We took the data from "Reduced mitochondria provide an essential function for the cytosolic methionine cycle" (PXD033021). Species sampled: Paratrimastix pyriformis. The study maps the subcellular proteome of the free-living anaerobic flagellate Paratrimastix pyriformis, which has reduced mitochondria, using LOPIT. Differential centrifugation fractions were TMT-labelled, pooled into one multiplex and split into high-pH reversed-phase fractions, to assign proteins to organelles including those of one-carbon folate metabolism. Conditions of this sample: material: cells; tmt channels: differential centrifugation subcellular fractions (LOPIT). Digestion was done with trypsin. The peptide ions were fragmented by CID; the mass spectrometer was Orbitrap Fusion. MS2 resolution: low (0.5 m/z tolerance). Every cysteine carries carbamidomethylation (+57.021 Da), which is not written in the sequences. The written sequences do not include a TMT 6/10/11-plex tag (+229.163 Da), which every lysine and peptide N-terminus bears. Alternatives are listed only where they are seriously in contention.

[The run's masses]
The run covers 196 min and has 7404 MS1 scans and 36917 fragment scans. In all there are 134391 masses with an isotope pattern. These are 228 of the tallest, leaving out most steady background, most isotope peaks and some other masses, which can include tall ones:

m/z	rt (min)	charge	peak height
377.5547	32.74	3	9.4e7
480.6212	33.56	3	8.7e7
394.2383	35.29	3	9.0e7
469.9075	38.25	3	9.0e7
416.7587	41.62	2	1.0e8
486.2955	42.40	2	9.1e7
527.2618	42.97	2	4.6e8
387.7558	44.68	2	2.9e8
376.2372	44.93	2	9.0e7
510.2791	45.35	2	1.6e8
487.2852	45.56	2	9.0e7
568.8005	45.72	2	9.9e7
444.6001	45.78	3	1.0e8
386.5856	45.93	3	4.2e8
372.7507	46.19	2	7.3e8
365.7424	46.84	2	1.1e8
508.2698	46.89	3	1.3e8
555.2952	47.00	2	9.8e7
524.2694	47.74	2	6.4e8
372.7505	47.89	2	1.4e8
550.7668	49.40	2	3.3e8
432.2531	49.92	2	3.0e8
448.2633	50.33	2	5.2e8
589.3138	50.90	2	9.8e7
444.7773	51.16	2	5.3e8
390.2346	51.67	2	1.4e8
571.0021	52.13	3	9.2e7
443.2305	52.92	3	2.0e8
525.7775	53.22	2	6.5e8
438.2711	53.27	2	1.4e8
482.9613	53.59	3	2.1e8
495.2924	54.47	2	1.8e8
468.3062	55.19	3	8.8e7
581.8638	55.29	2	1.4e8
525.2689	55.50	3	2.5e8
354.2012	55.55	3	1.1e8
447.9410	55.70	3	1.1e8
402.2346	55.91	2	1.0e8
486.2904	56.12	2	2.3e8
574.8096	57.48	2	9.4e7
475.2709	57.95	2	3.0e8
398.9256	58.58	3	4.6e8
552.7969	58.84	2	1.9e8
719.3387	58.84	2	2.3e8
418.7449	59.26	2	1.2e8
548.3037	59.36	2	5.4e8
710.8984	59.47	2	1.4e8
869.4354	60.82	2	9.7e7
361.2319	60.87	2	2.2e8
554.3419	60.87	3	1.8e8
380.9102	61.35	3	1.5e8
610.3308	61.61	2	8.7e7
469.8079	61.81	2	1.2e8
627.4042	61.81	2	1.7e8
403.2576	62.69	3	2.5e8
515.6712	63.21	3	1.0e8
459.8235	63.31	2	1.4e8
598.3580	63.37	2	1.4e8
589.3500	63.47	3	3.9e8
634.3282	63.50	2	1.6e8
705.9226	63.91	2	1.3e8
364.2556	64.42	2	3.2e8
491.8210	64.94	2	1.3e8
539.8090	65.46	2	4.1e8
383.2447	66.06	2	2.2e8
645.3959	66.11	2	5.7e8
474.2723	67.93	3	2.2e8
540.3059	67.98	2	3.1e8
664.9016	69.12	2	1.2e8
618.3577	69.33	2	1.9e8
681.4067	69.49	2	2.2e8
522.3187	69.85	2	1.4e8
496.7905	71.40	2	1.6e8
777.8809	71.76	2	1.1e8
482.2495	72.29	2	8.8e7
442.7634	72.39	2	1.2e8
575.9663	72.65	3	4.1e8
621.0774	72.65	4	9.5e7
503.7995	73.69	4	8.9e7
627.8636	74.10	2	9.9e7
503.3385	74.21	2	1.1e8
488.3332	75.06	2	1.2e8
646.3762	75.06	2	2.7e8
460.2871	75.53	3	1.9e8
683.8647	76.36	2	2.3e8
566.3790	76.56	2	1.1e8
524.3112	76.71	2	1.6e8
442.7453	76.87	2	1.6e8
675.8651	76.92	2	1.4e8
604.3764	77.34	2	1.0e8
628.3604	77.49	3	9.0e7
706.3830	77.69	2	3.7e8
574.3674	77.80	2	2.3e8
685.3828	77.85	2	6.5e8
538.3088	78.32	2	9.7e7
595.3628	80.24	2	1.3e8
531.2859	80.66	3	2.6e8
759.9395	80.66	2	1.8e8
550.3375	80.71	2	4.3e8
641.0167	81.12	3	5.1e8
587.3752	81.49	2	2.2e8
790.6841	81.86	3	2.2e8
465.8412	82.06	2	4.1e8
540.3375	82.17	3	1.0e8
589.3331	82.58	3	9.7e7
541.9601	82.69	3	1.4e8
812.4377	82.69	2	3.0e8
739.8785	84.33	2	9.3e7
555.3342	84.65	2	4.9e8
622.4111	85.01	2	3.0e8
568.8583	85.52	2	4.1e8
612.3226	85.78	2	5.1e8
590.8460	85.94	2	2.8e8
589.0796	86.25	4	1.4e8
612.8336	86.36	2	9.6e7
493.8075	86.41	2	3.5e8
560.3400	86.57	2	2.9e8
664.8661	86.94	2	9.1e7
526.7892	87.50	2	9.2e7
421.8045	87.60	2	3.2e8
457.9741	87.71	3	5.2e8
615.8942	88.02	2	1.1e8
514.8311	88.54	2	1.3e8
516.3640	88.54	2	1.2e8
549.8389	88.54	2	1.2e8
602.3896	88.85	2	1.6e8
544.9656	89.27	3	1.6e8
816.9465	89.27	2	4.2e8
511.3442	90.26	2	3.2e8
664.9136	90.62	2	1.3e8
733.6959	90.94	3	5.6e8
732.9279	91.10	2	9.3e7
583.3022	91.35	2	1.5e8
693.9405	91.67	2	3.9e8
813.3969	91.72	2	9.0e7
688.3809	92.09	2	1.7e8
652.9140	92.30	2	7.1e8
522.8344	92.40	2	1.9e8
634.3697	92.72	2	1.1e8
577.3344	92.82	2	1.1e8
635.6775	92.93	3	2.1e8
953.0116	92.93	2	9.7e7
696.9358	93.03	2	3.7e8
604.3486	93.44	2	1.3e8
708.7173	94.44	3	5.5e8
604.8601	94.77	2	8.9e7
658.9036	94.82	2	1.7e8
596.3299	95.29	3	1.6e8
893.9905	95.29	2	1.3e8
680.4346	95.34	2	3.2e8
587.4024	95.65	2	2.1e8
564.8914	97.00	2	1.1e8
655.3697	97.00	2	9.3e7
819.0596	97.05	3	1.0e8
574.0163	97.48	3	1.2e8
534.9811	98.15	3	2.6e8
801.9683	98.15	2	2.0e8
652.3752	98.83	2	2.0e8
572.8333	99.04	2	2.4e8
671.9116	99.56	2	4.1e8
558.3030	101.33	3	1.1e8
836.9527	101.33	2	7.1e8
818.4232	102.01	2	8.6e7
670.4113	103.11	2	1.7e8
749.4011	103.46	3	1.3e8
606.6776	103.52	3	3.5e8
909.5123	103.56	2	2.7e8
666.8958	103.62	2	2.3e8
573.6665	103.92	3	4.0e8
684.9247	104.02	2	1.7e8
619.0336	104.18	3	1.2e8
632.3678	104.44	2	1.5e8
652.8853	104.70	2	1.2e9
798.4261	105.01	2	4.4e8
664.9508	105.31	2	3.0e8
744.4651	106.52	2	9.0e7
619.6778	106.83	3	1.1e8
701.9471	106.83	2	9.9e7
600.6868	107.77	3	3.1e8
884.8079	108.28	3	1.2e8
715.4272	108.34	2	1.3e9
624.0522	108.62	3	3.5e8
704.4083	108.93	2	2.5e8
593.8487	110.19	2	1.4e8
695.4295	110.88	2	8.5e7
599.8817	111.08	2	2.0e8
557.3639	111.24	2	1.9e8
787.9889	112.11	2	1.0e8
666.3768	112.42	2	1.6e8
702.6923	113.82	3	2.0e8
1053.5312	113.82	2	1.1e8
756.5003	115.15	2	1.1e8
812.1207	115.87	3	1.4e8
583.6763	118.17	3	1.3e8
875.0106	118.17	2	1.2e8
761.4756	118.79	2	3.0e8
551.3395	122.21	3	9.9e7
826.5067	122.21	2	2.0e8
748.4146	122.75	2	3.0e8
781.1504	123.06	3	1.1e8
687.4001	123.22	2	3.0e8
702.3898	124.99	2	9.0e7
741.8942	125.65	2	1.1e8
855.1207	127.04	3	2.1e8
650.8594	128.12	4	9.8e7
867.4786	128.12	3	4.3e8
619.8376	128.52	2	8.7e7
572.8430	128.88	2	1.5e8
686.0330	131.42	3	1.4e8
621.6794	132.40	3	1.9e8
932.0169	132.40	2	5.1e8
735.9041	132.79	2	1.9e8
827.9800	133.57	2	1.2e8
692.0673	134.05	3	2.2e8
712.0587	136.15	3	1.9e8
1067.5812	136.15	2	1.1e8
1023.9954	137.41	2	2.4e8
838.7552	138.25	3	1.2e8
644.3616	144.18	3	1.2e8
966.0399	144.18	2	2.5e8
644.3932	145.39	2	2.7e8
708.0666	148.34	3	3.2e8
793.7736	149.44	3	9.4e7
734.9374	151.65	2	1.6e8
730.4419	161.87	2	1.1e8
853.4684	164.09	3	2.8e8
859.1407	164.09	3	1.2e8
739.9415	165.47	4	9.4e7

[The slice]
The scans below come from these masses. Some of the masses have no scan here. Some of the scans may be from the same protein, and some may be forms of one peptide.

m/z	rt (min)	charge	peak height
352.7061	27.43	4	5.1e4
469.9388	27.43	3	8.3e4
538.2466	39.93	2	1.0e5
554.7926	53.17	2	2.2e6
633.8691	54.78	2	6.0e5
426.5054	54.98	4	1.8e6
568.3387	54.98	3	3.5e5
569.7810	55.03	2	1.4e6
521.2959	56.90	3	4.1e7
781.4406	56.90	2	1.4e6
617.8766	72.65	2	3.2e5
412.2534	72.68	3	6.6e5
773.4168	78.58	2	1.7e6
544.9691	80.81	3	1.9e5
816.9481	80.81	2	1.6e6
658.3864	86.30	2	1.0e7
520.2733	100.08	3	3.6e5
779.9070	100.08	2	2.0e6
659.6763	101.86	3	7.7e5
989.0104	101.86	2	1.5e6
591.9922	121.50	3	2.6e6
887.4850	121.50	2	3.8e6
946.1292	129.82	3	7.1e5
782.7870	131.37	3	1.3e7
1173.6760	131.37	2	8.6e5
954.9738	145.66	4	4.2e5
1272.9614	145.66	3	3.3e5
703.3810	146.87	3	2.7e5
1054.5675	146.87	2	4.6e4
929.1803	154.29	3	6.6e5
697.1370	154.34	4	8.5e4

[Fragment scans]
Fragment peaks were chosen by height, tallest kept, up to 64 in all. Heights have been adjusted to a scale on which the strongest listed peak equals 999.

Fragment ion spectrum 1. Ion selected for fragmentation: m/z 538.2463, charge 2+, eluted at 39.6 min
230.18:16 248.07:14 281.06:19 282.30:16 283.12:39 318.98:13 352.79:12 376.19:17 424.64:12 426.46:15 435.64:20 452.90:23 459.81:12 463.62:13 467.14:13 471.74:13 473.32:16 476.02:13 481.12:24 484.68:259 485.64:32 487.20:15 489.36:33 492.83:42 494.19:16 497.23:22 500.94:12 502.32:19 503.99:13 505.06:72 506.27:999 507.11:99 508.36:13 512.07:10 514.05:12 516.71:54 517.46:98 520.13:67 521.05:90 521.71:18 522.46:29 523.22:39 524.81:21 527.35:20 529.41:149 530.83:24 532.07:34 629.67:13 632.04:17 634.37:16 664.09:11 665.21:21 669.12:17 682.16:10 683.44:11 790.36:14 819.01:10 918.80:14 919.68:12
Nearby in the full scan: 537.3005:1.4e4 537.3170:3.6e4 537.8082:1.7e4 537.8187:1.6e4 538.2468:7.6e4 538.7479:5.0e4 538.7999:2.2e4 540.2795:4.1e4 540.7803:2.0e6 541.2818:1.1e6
Interpreted peaks: none
What it could be: none found

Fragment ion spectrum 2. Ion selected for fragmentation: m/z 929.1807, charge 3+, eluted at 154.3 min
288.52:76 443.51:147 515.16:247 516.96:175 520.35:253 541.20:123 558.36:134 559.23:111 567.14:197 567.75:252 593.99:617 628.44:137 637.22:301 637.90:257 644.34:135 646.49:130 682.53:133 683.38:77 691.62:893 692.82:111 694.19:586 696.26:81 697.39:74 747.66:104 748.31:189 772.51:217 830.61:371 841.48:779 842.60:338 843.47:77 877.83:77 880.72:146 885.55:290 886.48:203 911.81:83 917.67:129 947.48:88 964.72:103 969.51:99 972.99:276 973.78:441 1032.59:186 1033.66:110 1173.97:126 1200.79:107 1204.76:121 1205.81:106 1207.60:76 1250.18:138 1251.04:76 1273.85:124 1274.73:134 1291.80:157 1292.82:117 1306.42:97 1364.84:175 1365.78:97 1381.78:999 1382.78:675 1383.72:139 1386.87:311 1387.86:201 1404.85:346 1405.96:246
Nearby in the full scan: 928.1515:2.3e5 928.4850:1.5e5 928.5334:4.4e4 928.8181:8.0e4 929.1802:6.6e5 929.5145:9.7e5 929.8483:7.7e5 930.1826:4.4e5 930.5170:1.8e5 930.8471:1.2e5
Interpreted peaks: 841.48 y7 | 969.51 y8 +Q | 1381.78 y12 | 691.62 y12²⁺ | 748.31 y13²⁺ +L | 877.83 y16²⁺ +TAS | 644.34 b4 | 772.51 b6 +AG | 885.55 b7 +L | 1032.59 b8 +F | 516.96 b8²⁺ | 1204.76 b10 +TA | 1291.80 b11 +S | 646.49 b11²⁺ | 1404.85 b12 +L | 972.99 b17²⁺ | 1306.42 b23²⁺ | 682.53 y12-H2O²⁺ | 694.19 b12-H2O²⁺ | 842.60 y7 isotope | 886.48 b7 isotope | 1033.66 b8 isotope | 1205.81 b10 isotope | 1292.82 b11 isotope | 1382.78 y12 isotope | 1405.96 b12 isotope
What it could be:
1) GLLMAGLFTASLPNSNQPTQQVLR: 0.99

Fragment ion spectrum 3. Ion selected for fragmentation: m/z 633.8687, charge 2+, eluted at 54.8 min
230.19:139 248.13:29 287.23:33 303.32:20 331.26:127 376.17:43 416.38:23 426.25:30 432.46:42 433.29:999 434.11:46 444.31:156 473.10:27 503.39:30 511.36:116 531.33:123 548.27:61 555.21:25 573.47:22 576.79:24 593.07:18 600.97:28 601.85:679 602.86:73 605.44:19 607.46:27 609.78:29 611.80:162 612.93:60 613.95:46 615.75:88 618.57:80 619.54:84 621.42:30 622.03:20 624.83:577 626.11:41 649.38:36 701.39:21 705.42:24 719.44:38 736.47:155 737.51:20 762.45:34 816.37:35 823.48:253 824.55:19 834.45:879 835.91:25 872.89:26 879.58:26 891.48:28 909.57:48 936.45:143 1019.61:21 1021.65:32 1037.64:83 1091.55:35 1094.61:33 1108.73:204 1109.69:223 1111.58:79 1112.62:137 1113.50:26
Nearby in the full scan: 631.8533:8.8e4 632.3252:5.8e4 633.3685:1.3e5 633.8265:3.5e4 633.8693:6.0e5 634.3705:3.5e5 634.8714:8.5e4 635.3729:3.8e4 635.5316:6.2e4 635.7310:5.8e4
Interpreted peaks: 376.17 y1 +K | 433.29 y2 +G | 548.27 y3 +D | 649.38 y4 +T | 736.47 y5 +S | 823.48 y6 +S | 936.45 y7 +L | 331.26 b1 +T | 444.31 b2 +L | 531.33 b3 +S | 618.57 b4 +S | 719.44 b5 +T | 834.45 b6 +D | 891.48 b7 +G | 426.25 b2-H2O | 701.39 b5-H2O | 816.37 b6-H2O | 303.32 a1 | 503.39 a3 | 624.83 prec-H2O²⁺ | 434.11 y2 isotope | 737.51 y5 isotope | 824.55 y6 isotope
What it could be:
1) TLSSTDGK: 0.99

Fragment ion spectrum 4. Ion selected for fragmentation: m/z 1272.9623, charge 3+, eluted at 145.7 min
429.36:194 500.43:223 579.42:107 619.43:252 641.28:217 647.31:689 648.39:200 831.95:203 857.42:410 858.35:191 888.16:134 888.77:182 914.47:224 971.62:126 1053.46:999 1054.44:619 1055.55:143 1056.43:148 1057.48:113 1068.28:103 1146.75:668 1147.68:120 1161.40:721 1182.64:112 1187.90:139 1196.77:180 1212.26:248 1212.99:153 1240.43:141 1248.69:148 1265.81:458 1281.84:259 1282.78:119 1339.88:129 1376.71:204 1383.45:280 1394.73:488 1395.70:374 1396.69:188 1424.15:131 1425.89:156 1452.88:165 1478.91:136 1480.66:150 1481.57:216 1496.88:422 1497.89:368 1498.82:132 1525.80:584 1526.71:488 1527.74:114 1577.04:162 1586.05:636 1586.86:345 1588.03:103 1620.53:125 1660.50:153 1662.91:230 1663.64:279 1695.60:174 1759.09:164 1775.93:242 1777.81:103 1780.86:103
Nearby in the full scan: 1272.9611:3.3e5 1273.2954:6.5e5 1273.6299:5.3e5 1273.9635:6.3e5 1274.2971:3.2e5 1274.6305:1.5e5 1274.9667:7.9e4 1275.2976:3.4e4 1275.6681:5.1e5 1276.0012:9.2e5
Interpreted peaks: 579.42 y5 | 1053.46 y9 | 1265.81 y11 +PD | 1394.73 y12 +E | 1525.80 y13 +M | 1662.91 y14 +H | 831.95 y14²⁺ | 1775.93 y15 +L | 888.77 y15²⁺ | 1161.40 y20²⁺ | 1196.77 y21²⁺ +A | 1240.43 y22²⁺ +S | 1480.66 y28²⁺ | 1586.05 y30²⁺ +PI | 1759.09 y33²⁺ +QAF | 429.36 b2 +AQ | 500.43 b3 +A | 647.31 b4 +F | 857.42 b6 +PI | 914.47 b7 +G | 971.62 b8 +G | 1182.64 b10 +PN | 1281.84 b11 +V | 1425.89 b13 +GS | 1496.88 b14 +A | 1146.75 b21²⁺ | 1212.26 b22²⁺ +M | 1248.69 y11-NH3 | 1376.71 y12-H2O | 1478.91 b14-H2O | 619.43 a4 | 1424.15 y26²⁺ or b26-H2O²⁺ | 1577.04 y30-H2O²⁺ or b15-NH3 | 648.39 b4 isotope | 858.35 b6 isotope | 1054.44 y9 isotope | 1282.78 b11 isotope | 1395.70 y12 isotope | 1497.89 b14 isotope | 1526.71 y13 isotope
What it could be:
1) AQAFPIGGPNVGSAPSVFDLHMEPDTCNVLYAGR: 0.99

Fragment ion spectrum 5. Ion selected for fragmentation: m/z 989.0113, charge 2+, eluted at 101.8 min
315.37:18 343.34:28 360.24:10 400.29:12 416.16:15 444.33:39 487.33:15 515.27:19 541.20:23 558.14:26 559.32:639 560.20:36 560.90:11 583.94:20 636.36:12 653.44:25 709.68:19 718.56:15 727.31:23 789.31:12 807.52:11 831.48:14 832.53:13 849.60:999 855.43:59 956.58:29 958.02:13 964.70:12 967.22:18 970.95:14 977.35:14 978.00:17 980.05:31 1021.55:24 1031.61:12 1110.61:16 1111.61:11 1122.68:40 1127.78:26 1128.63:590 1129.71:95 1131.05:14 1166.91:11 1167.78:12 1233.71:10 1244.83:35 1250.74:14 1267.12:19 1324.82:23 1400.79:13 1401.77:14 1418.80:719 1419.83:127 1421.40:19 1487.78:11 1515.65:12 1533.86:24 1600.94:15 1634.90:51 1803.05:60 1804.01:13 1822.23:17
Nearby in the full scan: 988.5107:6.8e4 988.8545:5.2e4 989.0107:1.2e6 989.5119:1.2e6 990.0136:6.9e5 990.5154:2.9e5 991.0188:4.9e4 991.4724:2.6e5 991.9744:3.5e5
Interpreted peaks: 653.44 y5 | 849.60 y7 +PV | 1021.55 y9 +GD | 1122.68 y10 +T | 1418.80 y13 +PAQ | 1533.86 y14 +D | 1634.90 y15 +T | 343.34 b1 +L | 444.33 b2 +T | 559.32 b3 +D | 855.43 b6 +PAQ | 956.58 b7 +T | 1128.63 b9 +GD | 1324.82 b11 +PV | 1600.94 b13 +YL | 1803.05 b15 +SD | 980.05 prec-H2O²⁺ | 560.20 b3 isotope | 1129.71 b9 isotope | 1419.83 y13 isotope | 1804.01 b15 isotope
What it could be:
1) LTDPAQTGDPVYLSDR: 0.99

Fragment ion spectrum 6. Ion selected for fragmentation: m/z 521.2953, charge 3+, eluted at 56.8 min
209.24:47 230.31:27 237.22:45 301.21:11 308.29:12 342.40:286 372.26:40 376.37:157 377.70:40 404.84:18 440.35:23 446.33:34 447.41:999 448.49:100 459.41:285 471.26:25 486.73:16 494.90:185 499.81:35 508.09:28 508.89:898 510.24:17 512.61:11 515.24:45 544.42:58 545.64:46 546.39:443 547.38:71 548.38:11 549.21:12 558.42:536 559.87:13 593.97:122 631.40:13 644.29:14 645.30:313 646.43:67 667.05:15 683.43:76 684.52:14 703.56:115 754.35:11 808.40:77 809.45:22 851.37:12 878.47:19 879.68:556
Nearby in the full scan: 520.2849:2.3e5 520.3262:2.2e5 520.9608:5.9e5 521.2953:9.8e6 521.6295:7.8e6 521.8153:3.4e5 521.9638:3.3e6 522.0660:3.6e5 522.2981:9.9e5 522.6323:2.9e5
Interpreted peaks: 376.37 y1 +K | 447.41 y2 +A | 546.39 y3 +V | 683.43 y4 +H | 342.40 y4²⁺ | 377.70 y5²⁺ +A | 459.41 y6²⁺ +Y | 372.26 b2 +AA | 645.30 b5 +GTD | 808.40 b6 +Y | 440.35 b7²⁺ +A | 508.89 b8²⁺ +H | 558.42 b9²⁺ +V | 593.97 b10²⁺ +A | 499.81 b8-H2O²⁺ | 448.49 y2 isotope | 547.38 y3 isotope | 646.43 b5 isotope | 684.52 y4 isotope | 809.45 b6 isotope
What it could be:
1) AAGTDYAHVAK: 0.99

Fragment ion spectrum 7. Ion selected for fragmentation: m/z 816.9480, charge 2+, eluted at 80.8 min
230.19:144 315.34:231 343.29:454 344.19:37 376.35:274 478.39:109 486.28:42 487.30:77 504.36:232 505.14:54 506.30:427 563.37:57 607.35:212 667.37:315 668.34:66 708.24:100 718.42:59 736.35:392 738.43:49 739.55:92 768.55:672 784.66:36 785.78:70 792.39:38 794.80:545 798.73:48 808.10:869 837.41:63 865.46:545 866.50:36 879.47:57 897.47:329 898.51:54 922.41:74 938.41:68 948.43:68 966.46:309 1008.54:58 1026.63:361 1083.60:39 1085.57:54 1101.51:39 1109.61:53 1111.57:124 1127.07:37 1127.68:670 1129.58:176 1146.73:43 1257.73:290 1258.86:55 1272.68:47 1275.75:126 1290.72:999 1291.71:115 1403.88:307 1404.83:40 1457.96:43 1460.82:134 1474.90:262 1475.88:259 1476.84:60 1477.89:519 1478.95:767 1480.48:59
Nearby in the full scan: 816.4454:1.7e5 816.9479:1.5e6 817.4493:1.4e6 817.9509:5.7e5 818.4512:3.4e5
Interpreted peaks: 376.35 y1 +K | 504.36 y2 +Q | 667.37 y3 +Y | 768.55 y4 +T | 897.47 y5 +E | 1026.63 y6 +E | 1127.68 y7 +T | 1290.72 y8 +Y | 343.29 b1 +L | 506.30 b2 +Y | 607.35 b3 +T | 736.35 b4 +E | 865.46 b5 +E | 966.46 b6 +T | 1129.58 b7 +Y | 1257.73 b8 +Q | 486.28 y2-H2O | 487.30 y2-NH3 | 879.47 y5-H2O | 1008.54 y6-H2O | 1109.61 y7-H2O | 1272.68 y8-H2O | 718.42 b4-H2O | 948.43 b6-H2O | 1111.57 b7-H2O | 315.34 a1 | 478.39 a2 | 837.41 a5 | 1101.51 a7 | 808.10 prec-H2O²⁺ | 668.34 y3 isotope | 866.50 b5 isotope | 898.51 y5 isotope | 1258.86 b8 isotope | 1291.71 y8 isotope
What it could be:
1) LYTEETYQK: 0.99

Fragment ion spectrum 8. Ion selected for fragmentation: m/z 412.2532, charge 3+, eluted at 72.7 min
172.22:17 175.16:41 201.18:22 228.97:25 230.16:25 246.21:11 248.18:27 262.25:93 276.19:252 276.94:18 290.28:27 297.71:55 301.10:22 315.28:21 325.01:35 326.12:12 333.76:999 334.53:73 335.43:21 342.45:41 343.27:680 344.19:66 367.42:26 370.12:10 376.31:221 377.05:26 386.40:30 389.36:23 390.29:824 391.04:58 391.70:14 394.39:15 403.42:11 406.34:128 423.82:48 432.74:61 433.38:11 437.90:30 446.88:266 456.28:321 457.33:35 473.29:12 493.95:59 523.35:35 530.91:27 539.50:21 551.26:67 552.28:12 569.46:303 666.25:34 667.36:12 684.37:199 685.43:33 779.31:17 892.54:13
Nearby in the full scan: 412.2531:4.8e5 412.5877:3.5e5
Interpreted peaks: 175.16 y1 +R | 246.21 y2 +A | 456.28 y4 +LP | 569.46 y5 +L | 684.37 y6 +D | 551.26 b3 +IAH | 276.19 b3²⁺ | 333.76 b4²⁺ +D | 390.29 b5²⁺ +L | 530.91 b8²⁺ +LPA | 315.28 a1 | 523.35 a3 | 343.27 b1 or y3 | 446.88 y8²⁺ or b6²⁺ | 406.34 prec-H2O³⁺ | 457.33 y4 isotope | 552.28 b3 isotope | 685.43 y6 isotope
What it could be:
1) IAHDLLPAR: 0.99

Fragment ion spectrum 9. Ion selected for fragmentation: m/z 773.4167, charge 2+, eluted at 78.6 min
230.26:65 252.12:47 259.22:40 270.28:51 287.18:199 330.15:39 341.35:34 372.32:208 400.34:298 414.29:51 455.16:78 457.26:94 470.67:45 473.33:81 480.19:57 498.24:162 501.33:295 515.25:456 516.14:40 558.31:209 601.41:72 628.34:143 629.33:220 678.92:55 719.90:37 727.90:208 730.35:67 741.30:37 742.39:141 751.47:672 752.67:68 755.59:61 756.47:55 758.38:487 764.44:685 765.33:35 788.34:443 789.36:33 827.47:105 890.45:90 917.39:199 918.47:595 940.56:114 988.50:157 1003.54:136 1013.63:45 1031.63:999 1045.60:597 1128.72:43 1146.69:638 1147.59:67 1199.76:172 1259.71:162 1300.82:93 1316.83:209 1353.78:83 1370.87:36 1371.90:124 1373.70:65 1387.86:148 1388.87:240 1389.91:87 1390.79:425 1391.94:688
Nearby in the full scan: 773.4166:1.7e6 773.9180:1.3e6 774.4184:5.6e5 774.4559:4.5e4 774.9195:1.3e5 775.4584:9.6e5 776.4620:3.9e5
Interpreted peaks: 515.25 y5 | 628.34 y6 +L | 788.34 y7 +C | 917.39 y8 +E | 988.50 y9 +A | 1045.60 y10 +G | 1146.69 y11 +T | 1259.71 y12 +L | 287.18 b1 +G | 400.34 b2 +L | 501.33 b3 +T | 558.31 b4 +G | 629.33 b5 +A | 758.38 b6 +E | 918.47 b7 +C | 1031.63 b8 +L | 1199.76 b10 +PA | 1300.82 b11 +T | 1371.90 b12 +A | 330.15 y3-NH3 | 498.24 y5-NH3 | 1013.63 b8-H2O | 1353.78 b12-H2O | 259.22 a1 | 372.32 a2 | 473.33 a3 | 601.41 a5 | 730.35 a6 | 890.45 a7 | 1003.54 a8 | 764.44 prec-H2O²⁺ | 516.14 y5 isotope | 789.36 y7 isotope | 1147.59 y11 isotope
What it could be:
1) GLTGAECLPATAR: 0.99

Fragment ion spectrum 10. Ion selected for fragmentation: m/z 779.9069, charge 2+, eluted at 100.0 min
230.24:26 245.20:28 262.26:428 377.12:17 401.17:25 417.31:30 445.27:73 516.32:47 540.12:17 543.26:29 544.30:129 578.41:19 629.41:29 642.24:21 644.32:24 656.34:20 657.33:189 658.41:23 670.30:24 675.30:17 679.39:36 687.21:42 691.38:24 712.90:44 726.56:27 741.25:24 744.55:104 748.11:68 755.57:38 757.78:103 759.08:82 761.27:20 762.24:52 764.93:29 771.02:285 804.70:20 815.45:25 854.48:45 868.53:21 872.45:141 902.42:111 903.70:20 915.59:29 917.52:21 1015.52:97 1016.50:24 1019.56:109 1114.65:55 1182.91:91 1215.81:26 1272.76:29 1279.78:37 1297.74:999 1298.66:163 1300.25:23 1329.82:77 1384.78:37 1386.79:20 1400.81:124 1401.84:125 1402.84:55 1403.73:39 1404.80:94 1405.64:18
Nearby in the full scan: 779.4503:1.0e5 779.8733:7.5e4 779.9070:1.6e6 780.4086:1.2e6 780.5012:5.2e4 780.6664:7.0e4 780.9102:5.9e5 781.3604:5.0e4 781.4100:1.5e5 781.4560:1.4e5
Interpreted peaks: 262.26 y2 +SR | 377.12 y3 +D | 687.21 y5 +FY | 815.45 y6 +Q | 902.42 y7 +S | 1015.52 y8 +L | 1114.65 y9 +V | 1215.81 y10 +T | 1272.76 y11 +G | 445.27 b3 +GGT | 544.30 b4 +V | 657.33 b5 +L | 744.55 b6 +S | 872.45 b7 +Q | 1019.56 b8 +F | 1182.91 b9 +Y | 1297.74 b10 +D | 1384.78 b11 +S | 245.20 y2-NH3 | 670.30 y5-NH3 | 726.56 b6-H2O | 854.48 b7-H2O | 1279.78 b10-H2O | 417.31 a3 | 516.32 a4 | 629.41 a5 | 771.02 prec-H2O²⁺ | 658.41 b5 isotope | 1016.50 y8 isotope | 1298.66 b10 isotope
What it could be:
1) GGTVLSQFYDSR: 0.99

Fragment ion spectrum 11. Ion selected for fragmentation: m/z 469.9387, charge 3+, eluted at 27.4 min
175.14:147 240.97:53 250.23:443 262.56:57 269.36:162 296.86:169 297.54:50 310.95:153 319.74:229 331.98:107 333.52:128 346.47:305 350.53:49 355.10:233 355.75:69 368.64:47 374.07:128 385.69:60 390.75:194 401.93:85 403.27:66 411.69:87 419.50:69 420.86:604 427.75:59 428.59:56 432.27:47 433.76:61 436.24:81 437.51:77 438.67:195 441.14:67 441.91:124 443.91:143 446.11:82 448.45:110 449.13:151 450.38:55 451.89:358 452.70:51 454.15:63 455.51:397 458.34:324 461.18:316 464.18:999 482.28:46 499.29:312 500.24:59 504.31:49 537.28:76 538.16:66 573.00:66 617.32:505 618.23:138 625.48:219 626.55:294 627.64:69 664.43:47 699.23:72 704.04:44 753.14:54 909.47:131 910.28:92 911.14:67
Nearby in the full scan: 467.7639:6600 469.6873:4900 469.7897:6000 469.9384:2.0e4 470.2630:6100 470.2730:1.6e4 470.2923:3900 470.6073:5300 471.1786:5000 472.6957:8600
Interpreted peaks: 175.14 y1 +R | 499.29 y4 +PAR | 250.23 y4²⁺ | 699.23 y6 +AE | 385.69 y7²⁺ +A | 436.24 y8²⁺ +T | 537.28 b3 +VAH | 269.36 b3²⁺ | 319.74 b4²⁺ +T | 390.75 b6²⁺ +AA | 909.47 b7 +E | 455.51 b7²⁺ | 617.32 b10²⁺ +PAR | 482.28 y4-NH3 | 346.47 b5-H2O²⁺ | 464.18 prec-H2O³⁺ | 500.24 y4 isotope | 910.28 b7 isotope
What it could be:
1) VAHTAAEPARR: 0.99

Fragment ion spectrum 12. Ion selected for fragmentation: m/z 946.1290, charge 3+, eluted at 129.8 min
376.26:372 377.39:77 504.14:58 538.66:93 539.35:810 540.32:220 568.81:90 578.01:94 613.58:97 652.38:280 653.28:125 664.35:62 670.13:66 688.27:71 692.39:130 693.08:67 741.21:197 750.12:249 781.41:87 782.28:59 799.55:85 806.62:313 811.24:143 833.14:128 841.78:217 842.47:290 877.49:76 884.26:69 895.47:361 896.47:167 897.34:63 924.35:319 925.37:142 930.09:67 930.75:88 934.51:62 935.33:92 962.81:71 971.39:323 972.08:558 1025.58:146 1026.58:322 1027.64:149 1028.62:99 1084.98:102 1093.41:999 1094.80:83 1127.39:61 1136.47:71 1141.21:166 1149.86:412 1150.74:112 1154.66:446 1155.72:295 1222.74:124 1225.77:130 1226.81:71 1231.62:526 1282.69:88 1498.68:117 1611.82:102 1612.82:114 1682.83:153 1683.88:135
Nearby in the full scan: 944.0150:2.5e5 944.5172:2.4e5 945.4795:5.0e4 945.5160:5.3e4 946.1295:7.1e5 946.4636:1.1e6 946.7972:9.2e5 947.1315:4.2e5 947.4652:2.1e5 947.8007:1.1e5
Interpreted peaks: 376.26 y1 +K | 539.35 y2 +Y | 652.38 y3 +I | 781.41 y4 +E | 895.47 y5 +N | 1026.58 y6 +M | 1154.66 y7 +Q | 1225.77 y8 +A | 613.58 y8²⁺ | 670.13 y9²⁺ +L | 504.14 b2 +CN | 664.35 b3 +C | 811.24 b4 +F | 924.35 b5 +L | 1025.58 b6 +T | 1282.69 b8 +EQ | 692.39 b9²⁺ +T | 1498.68 b10 +D | 750.12 b10²⁺ | 1611.82 b11 +L | 806.62 b11²⁺ | 971.39 b14²⁺ +AQM | 1093.41 b16²⁺ +NE | 1149.86 b17²⁺ +I | 877.49 y5-H2O | 578.01 y7²⁺ or b7²⁺ | 833.14 b12-H2O²⁺ or y12-H2O²⁺ | 841.78 b12²⁺ or y12²⁺ | 1682.83 y12 or b12 | 377.39 y1 isotope | 540.32 y2 isotope | 653.28 y3 isotope | 896.47 y5 isotope | 925.37 b5 isotope | 1027.64 y6 isotope | 1155.72 y7 isotope | 1226.81 y8 isotope | 1612.82 b11 isotope
What it could be:
1) CNCFLTEQTDLAQMNEIYK: 0.99

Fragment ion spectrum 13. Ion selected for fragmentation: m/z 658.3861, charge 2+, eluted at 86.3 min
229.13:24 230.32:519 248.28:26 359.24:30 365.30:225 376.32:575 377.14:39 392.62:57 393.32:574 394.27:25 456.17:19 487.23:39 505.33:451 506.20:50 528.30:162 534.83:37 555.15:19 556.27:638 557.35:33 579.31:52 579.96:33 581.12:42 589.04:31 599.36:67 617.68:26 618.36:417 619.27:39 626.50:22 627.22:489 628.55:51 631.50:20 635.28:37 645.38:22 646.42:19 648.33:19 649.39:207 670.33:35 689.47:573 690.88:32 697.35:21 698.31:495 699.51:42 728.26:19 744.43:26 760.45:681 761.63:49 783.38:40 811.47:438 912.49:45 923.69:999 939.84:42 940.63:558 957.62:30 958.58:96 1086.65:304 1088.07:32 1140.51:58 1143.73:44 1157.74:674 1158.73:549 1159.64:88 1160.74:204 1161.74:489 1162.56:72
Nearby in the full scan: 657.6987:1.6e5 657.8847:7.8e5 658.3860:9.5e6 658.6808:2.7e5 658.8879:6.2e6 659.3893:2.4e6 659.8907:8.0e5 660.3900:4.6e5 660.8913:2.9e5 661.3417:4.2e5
Interpreted peaks: 376.32 y1 +K | 505.33 y2 +E | 618.36 y3 +L | 689.47 y4 +A | 760.45 y5 +A | 923.69 y6 +Y | 393.32 b1 +Y | 556.27 b2 +Y | 627.22 b3 +A | 698.31 b4 +A | 811.47 b5 +L | 940.63 b6 +E | 359.24 y1-NH3 | 487.23 y2-H2O | 365.30 a1 | 528.30 a2 | 599.36 a3 | 912.49 a6 | 649.39 prec-H2O²⁺ | 377.14 y1 isotope | 394.27 b1 isotope | 506.20 y2 isotope | 557.35 b2 isotope | 619.27 y3 isotope | 699.51 b4 isotope | 761.63 y5 isotope
What it could be:
1) YYAALEK: 0.99

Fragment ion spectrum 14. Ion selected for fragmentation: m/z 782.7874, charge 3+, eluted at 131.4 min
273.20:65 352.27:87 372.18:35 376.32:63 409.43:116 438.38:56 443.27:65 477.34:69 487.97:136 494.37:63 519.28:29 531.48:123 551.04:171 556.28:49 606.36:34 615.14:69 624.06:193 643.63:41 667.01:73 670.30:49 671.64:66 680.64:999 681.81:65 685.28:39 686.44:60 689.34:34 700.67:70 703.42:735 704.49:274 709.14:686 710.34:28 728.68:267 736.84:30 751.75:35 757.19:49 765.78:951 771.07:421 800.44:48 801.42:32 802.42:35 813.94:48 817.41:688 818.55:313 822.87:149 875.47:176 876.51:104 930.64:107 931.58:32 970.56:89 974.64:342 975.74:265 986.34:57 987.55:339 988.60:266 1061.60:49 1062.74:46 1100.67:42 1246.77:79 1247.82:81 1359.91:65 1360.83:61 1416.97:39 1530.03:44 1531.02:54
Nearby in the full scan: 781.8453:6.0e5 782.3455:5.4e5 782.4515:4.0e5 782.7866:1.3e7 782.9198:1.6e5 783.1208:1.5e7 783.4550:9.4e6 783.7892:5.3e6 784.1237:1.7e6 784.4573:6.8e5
Interpreted peaks: 376.32 y1 +K | 477.34 y2 +T | 606.36 y3 +E | 703.42 y4 +P | 352.27 y4²⁺ | 817.41 y5 +N | 409.43 y5²⁺ | 930.64 y6 +I | 987.55 y7 +G | 494.37 y7²⁺ | 643.63 y10²⁺ +GQI | 875.47 b6 | 974.64 b7 +V | 487.97 b7²⁺ | 1061.60 b8 +S | 531.48 b8²⁺ | 1246.77 b10 +GQ | 624.06 b10²⁺ | 1359.91 b11 +I | 680.64 b11²⁺ | 709.14 b12²⁺ +G | 1530.03 b13 +I | 765.78 b13²⁺ | 822.87 b14²⁺ +N | 686.44 y4-NH3 | 800.44 y5-NH3 | 970.56 y7-NH3 | 551.04 y8²⁺ or b9-H2O²⁺ | 704.49 y4 isotope | 801.42 y5-NH3 isotope | 818.55 y5 isotope | 876.51 b6 isotope | 931.58 y6 isotope | 975.74 b7 isotope | 988.60 y7 isotope | 1360.83 b11 isotope
What it could be:
1) IGNTLFVSGQIGINPETK: 0.99

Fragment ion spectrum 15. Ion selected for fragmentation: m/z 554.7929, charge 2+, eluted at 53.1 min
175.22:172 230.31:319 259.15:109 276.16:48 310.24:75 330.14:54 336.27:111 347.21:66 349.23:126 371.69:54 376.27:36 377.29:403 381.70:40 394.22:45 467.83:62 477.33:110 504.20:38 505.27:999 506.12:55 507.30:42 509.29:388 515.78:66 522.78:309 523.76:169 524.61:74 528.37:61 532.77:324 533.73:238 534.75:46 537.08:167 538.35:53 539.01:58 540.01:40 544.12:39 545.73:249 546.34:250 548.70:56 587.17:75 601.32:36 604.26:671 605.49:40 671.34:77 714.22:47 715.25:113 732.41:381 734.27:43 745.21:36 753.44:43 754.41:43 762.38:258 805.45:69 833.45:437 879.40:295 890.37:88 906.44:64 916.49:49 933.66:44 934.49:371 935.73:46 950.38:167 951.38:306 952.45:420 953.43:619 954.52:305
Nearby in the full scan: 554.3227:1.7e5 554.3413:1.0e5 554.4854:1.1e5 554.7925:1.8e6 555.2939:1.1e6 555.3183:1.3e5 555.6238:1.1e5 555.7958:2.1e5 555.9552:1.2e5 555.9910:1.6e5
Interpreted peaks: 175.22 y1 +R | 276.16 y2 +T | 347.21 y3 +A | 604.26 y5 +PC | 732.41 y6 +Q | 377.29 b1 +F | 505.27 b2 +Q | 762.38 b4 +PC | 833.45 b5 +A | 934.49 b6 +T | 259.15 y2-NH3 | 330.14 y3-NH3 | 715.25 y6-NH3 | 916.49 b6-H2O | 349.23 a1 | 477.33 a2 | 805.45 a5 | 545.73 prec-H2O²⁺ | 506.12 b2 isotope
What it could be:
1) FQPCATR: 0.99

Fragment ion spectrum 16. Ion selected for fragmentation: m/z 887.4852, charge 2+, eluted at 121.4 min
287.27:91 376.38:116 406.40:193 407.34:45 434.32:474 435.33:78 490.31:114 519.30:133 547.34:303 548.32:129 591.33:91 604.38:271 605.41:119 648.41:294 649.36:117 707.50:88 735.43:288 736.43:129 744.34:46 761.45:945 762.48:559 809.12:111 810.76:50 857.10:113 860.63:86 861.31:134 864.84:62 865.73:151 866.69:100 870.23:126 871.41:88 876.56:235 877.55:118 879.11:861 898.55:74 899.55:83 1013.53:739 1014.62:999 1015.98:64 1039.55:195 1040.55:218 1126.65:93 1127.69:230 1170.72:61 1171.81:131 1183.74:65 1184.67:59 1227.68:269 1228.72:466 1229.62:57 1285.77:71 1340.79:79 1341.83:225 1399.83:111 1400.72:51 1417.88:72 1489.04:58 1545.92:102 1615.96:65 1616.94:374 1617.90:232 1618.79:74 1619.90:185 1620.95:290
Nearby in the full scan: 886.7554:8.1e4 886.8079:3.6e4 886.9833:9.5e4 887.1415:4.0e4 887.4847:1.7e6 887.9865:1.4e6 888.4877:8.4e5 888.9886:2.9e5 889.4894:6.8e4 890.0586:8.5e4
Interpreted peaks: 376.38 y1 +K | 490.31 y2 +N | 591.33 y3 +T | 648.41 y4 +G | 761.45 y5 +L | 876.56 y6 +D | 1039.55 y7 +Y | 1170.72 y8 +M | 1227.68 y9 +G | 1340.79 y10 +I | 287.27 b1 +G | 434.32 b2 +F | 547.34 b3 +I | 604.38 b4 +G | 735.43 b5 +M | 898.55 b6 +Y | 1013.53 b7 +D | 1126.65 b8 +L | 1183.74 b9 +G | 406.40 a2 | 519.30 a3 | 707.50 a5 | 435.33 b2 isotope | 548.32 b3 isotope | 605.41 b4 isotope | 649.36 y4 isotope | 736.43 b5 isotope | 762.48 y5 isotope | 877.55 y6 isotope | 1184.67 b9 isotope
What it could be:
1) GFIGMYDLGTNK: 0.99

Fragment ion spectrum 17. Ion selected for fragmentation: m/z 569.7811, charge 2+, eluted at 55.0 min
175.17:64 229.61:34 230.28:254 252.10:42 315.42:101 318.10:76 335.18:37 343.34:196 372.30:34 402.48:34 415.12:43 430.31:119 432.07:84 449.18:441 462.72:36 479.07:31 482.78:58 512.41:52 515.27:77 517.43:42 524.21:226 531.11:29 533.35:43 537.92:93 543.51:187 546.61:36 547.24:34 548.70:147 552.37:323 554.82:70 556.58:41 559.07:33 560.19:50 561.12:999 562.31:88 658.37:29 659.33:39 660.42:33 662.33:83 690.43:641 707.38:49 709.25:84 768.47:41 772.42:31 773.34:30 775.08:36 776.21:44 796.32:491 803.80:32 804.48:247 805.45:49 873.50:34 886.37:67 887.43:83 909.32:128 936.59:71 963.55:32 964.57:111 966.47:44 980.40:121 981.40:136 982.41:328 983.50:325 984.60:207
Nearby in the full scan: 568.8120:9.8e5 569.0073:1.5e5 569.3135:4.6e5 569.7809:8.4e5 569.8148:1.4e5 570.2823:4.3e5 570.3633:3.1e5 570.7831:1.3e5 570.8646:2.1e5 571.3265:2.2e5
Interpreted peaks: 175.17 y1 +R | 335.18 y2 +C | 449.18 y3 +N | 709.25 y5 +ME | 796.32 y6 +S | 343.34 b1 +L | 430.31 b2 +S | 690.43 b4 +ME | 804.48 b5 +N | 964.57 b6 +C | 318.10 y2-NH3 | 560.19 y4-H2O | 315.42 a1 | 533.35 a3 | 561.12 prec-H2O²⁺ | 805.45 b5 isotope
What it could be:
1) LSMENCR: 0.99

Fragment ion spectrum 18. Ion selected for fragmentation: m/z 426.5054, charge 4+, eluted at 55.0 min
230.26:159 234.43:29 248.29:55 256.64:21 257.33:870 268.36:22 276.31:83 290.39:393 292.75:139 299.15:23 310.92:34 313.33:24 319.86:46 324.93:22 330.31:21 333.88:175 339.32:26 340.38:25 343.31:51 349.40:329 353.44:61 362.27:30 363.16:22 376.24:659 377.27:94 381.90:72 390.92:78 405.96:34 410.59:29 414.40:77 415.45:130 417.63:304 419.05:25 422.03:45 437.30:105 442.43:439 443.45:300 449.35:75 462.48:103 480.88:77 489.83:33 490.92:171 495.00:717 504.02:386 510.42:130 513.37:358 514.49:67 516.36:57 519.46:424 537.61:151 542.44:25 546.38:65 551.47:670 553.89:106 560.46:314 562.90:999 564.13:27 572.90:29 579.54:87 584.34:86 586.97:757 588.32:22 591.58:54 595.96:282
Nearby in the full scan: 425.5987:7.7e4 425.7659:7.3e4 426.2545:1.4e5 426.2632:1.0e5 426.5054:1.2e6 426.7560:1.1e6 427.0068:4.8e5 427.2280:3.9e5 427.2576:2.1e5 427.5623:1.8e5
Interpreted peaks: 376.24 y1 +K | 513.37 y2 +H | 584.34 y3 +A | 292.75 y3²⁺ | 462.48 y6²⁺ +PEL | 490.92 y7²⁺ +G | 519.46 y8²⁺ +G | 562.90 y9²⁺ +S | 343.31 b1 +I | 442.43 b2 +V | 579.54 b3 +H | 290.39 b3²⁺ | 333.88 b4²⁺ +S | 504.02 b8²⁺ | 560.46 b9²⁺ +L | 595.96 b10²⁺ +A | 551.47 a3 | 377.27 y1 isotope | 514.49 y2 isotope
What it could be:
1) IVHSGGPELAHK: 0.99

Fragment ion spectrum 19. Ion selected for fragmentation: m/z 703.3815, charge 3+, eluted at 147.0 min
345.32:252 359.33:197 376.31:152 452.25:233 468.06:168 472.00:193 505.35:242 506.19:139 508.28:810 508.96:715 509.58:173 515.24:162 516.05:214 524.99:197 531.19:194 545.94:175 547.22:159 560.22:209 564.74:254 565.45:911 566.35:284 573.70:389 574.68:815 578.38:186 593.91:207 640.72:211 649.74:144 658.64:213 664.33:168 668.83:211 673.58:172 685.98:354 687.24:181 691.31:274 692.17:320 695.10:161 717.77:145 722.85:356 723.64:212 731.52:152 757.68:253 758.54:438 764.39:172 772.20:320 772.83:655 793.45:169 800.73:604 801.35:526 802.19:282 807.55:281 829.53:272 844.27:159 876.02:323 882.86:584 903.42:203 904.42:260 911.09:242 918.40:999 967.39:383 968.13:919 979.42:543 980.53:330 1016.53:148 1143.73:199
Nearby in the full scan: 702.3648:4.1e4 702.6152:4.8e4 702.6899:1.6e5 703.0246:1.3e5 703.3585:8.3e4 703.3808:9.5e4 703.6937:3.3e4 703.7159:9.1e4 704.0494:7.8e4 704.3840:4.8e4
Interpreted peaks: 345.32 y3 +AVR | 508.28 y4 +Y | 664.33 y6 +VG | 793.45 y7 +E | 979.42 y9 +GE | 903.42 b7 | 1016.53 b8 +L | 593.91 b10²⁺ +LG | 658.64 b11²⁺ +E | 722.85 b12²⁺ +E | 772.83 b13²⁺ +V | 800.73 b14²⁺ +G | 882.86 b15²⁺ +Y | 918.40 b16²⁺ +A | 967.39 b17²⁺ +V | 904.42 y8-H2O | 547.22 y5-H2O or y10²⁺ | 565.45 b9²⁺ or y5 | 980.53 y9 isotope
What it could be:
1) VASEMGVLLGEEVGYAVR: 0.90

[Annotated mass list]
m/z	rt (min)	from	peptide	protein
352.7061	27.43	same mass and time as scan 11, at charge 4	VAHTAAEPARR	Emopamil-binding protein (A0ABQ8UDK0)
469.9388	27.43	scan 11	VAHTAAEPARR	Emopamil-binding protein (A0ABQ8UDK0)
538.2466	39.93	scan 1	not assigned	-
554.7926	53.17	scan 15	FQPCATR	Protein kinase domain-containing protein (A0ABQ8UM41)
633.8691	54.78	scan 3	TLSSTDGK	Uncharacterized protein (A0ABQ8UHA3)
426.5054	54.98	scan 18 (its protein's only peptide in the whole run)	IVHSGGPELAHK	Iron-sulfur cluster assembly ATPase SufC (A0ABQ8UCB6) (rests on one peptide)
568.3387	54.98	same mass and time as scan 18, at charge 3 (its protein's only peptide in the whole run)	IVHSGGPELAHK	Iron-sulfur cluster assembly ATPase SufC (A0ABQ8UCB6) (rests on one peptide)
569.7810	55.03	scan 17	LSMENCR	Protein kinase domain-containing protein (A0ABQ8UM41)
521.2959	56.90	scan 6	AAGTDYAHVAK	RidA family protein (A0ABQ8UC34)
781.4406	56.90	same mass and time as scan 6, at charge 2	AAGTDYAHVAK	RidA family protein (A0ABQ8UC34)
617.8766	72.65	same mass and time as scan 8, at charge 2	IAHDLLPAR	RNA helicase (A0ABQ8UQD0)
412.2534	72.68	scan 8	IAHDLLPAR	RNA helicase (A0ABQ8UQD0)
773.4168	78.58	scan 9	GLTGAECLPATAR	RNA helicase (A0ABQ8UQD0)
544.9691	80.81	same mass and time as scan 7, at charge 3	LYTEETYQK	RNA helicase (A0ABQ8UQD0)
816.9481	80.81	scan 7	LYTEETYQK	RNA helicase (A0ABQ8UQD0)
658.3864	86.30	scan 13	YYAALEK	Uncharacterized protein (A0ABQ8UHA3)
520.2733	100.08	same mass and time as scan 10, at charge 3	GGTVLSQFYDSR	Uncharacterized protein (A0ABQ8UHA3)
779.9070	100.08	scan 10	GGTVLSQFYDSR	Uncharacterized protein (A0ABQ8UHA3)
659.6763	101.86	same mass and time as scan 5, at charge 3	LTDPAQTGDPVYLSDR	Protein kinase domain-containing protein (A0ABQ8UM41)
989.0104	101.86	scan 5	LTDPAQTGDPVYLSDR	Protein kinase domain-containing protein (A0ABQ8UM41)
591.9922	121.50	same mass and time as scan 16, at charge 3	GFIGMYDLGTNK	Uncharacterized protein (A0ABQ8UHA3)
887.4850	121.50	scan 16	GFIGMYDLGTNK	Uncharacterized protein (A0ABQ8UHA3)
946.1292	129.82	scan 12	CNCFLTEQTDLAQMNEIYK	RidA family protein (A0ABQ8UC34)
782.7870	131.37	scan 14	IGNTLFVSGQIGINPETK	RidA family protein (A0ABQ8UC34)
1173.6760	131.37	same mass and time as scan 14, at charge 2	IGNTLFVSGQIGINPETK	RidA family protein (A0ABQ8UC34)
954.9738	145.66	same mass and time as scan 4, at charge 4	AQAFPIGGPNVGSAPSVFDLHMEPDTCNVLYAGR	Uncharacterized protein (A0ABQ8UHA3)
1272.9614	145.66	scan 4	AQAFPIGGPNVGSAPSVFDLHMEPDTCNVLYAGR	Uncharacterized protein (A0ABQ8UHA3)
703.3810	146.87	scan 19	VASEMGVLLGEEVGYAVR	RNA helicase (A0ABQ8UQD0)
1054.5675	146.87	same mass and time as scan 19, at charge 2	VASEMGVLLGEEVGYAVR	RNA helicase (A0ABQ8UQD0)
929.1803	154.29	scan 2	GLLMAGLFTASLPNSNQPTQQVLR	Uncharacterized protein (A0ABQ8UHA3)
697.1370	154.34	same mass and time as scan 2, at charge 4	GLLMAGLFTASLPNSNQPTQQVLR	Uncharacterized protein (A0ABQ8UHA3)

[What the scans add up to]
- Scans 2, 3, 4, 10, 13 and 16: 6 peptides of Uncharacterized protein (PAPYR_5575, A0ABQ8UHA3). These scans cover residues 43-54, 136-143, 314-337, 449-460, 726-759 and 832-838 of its 936 residues.
- Scans 5, 15 and 17: 3 peptides of Protein kinase domain-containing protein (PAPYR_4593, A0ABQ8UM41). These scans cover residues 56-69 and 401-416 of its 591 residues.
- Scans 6, 12 and 14: 3 peptides of RidA family protein (PAPYR_7862, A0ABQ8UC34). These scans cover residues 19-36 and 59-88 of its 121 residues.
- Scans 7, 8, 9 and 19: 4 peptides of RNA helicase (PAPYR_2425, A0ABQ8UQD0). These scans cover residues 37-45, 121-138, 498-506 and 669-681 of its 922 residues.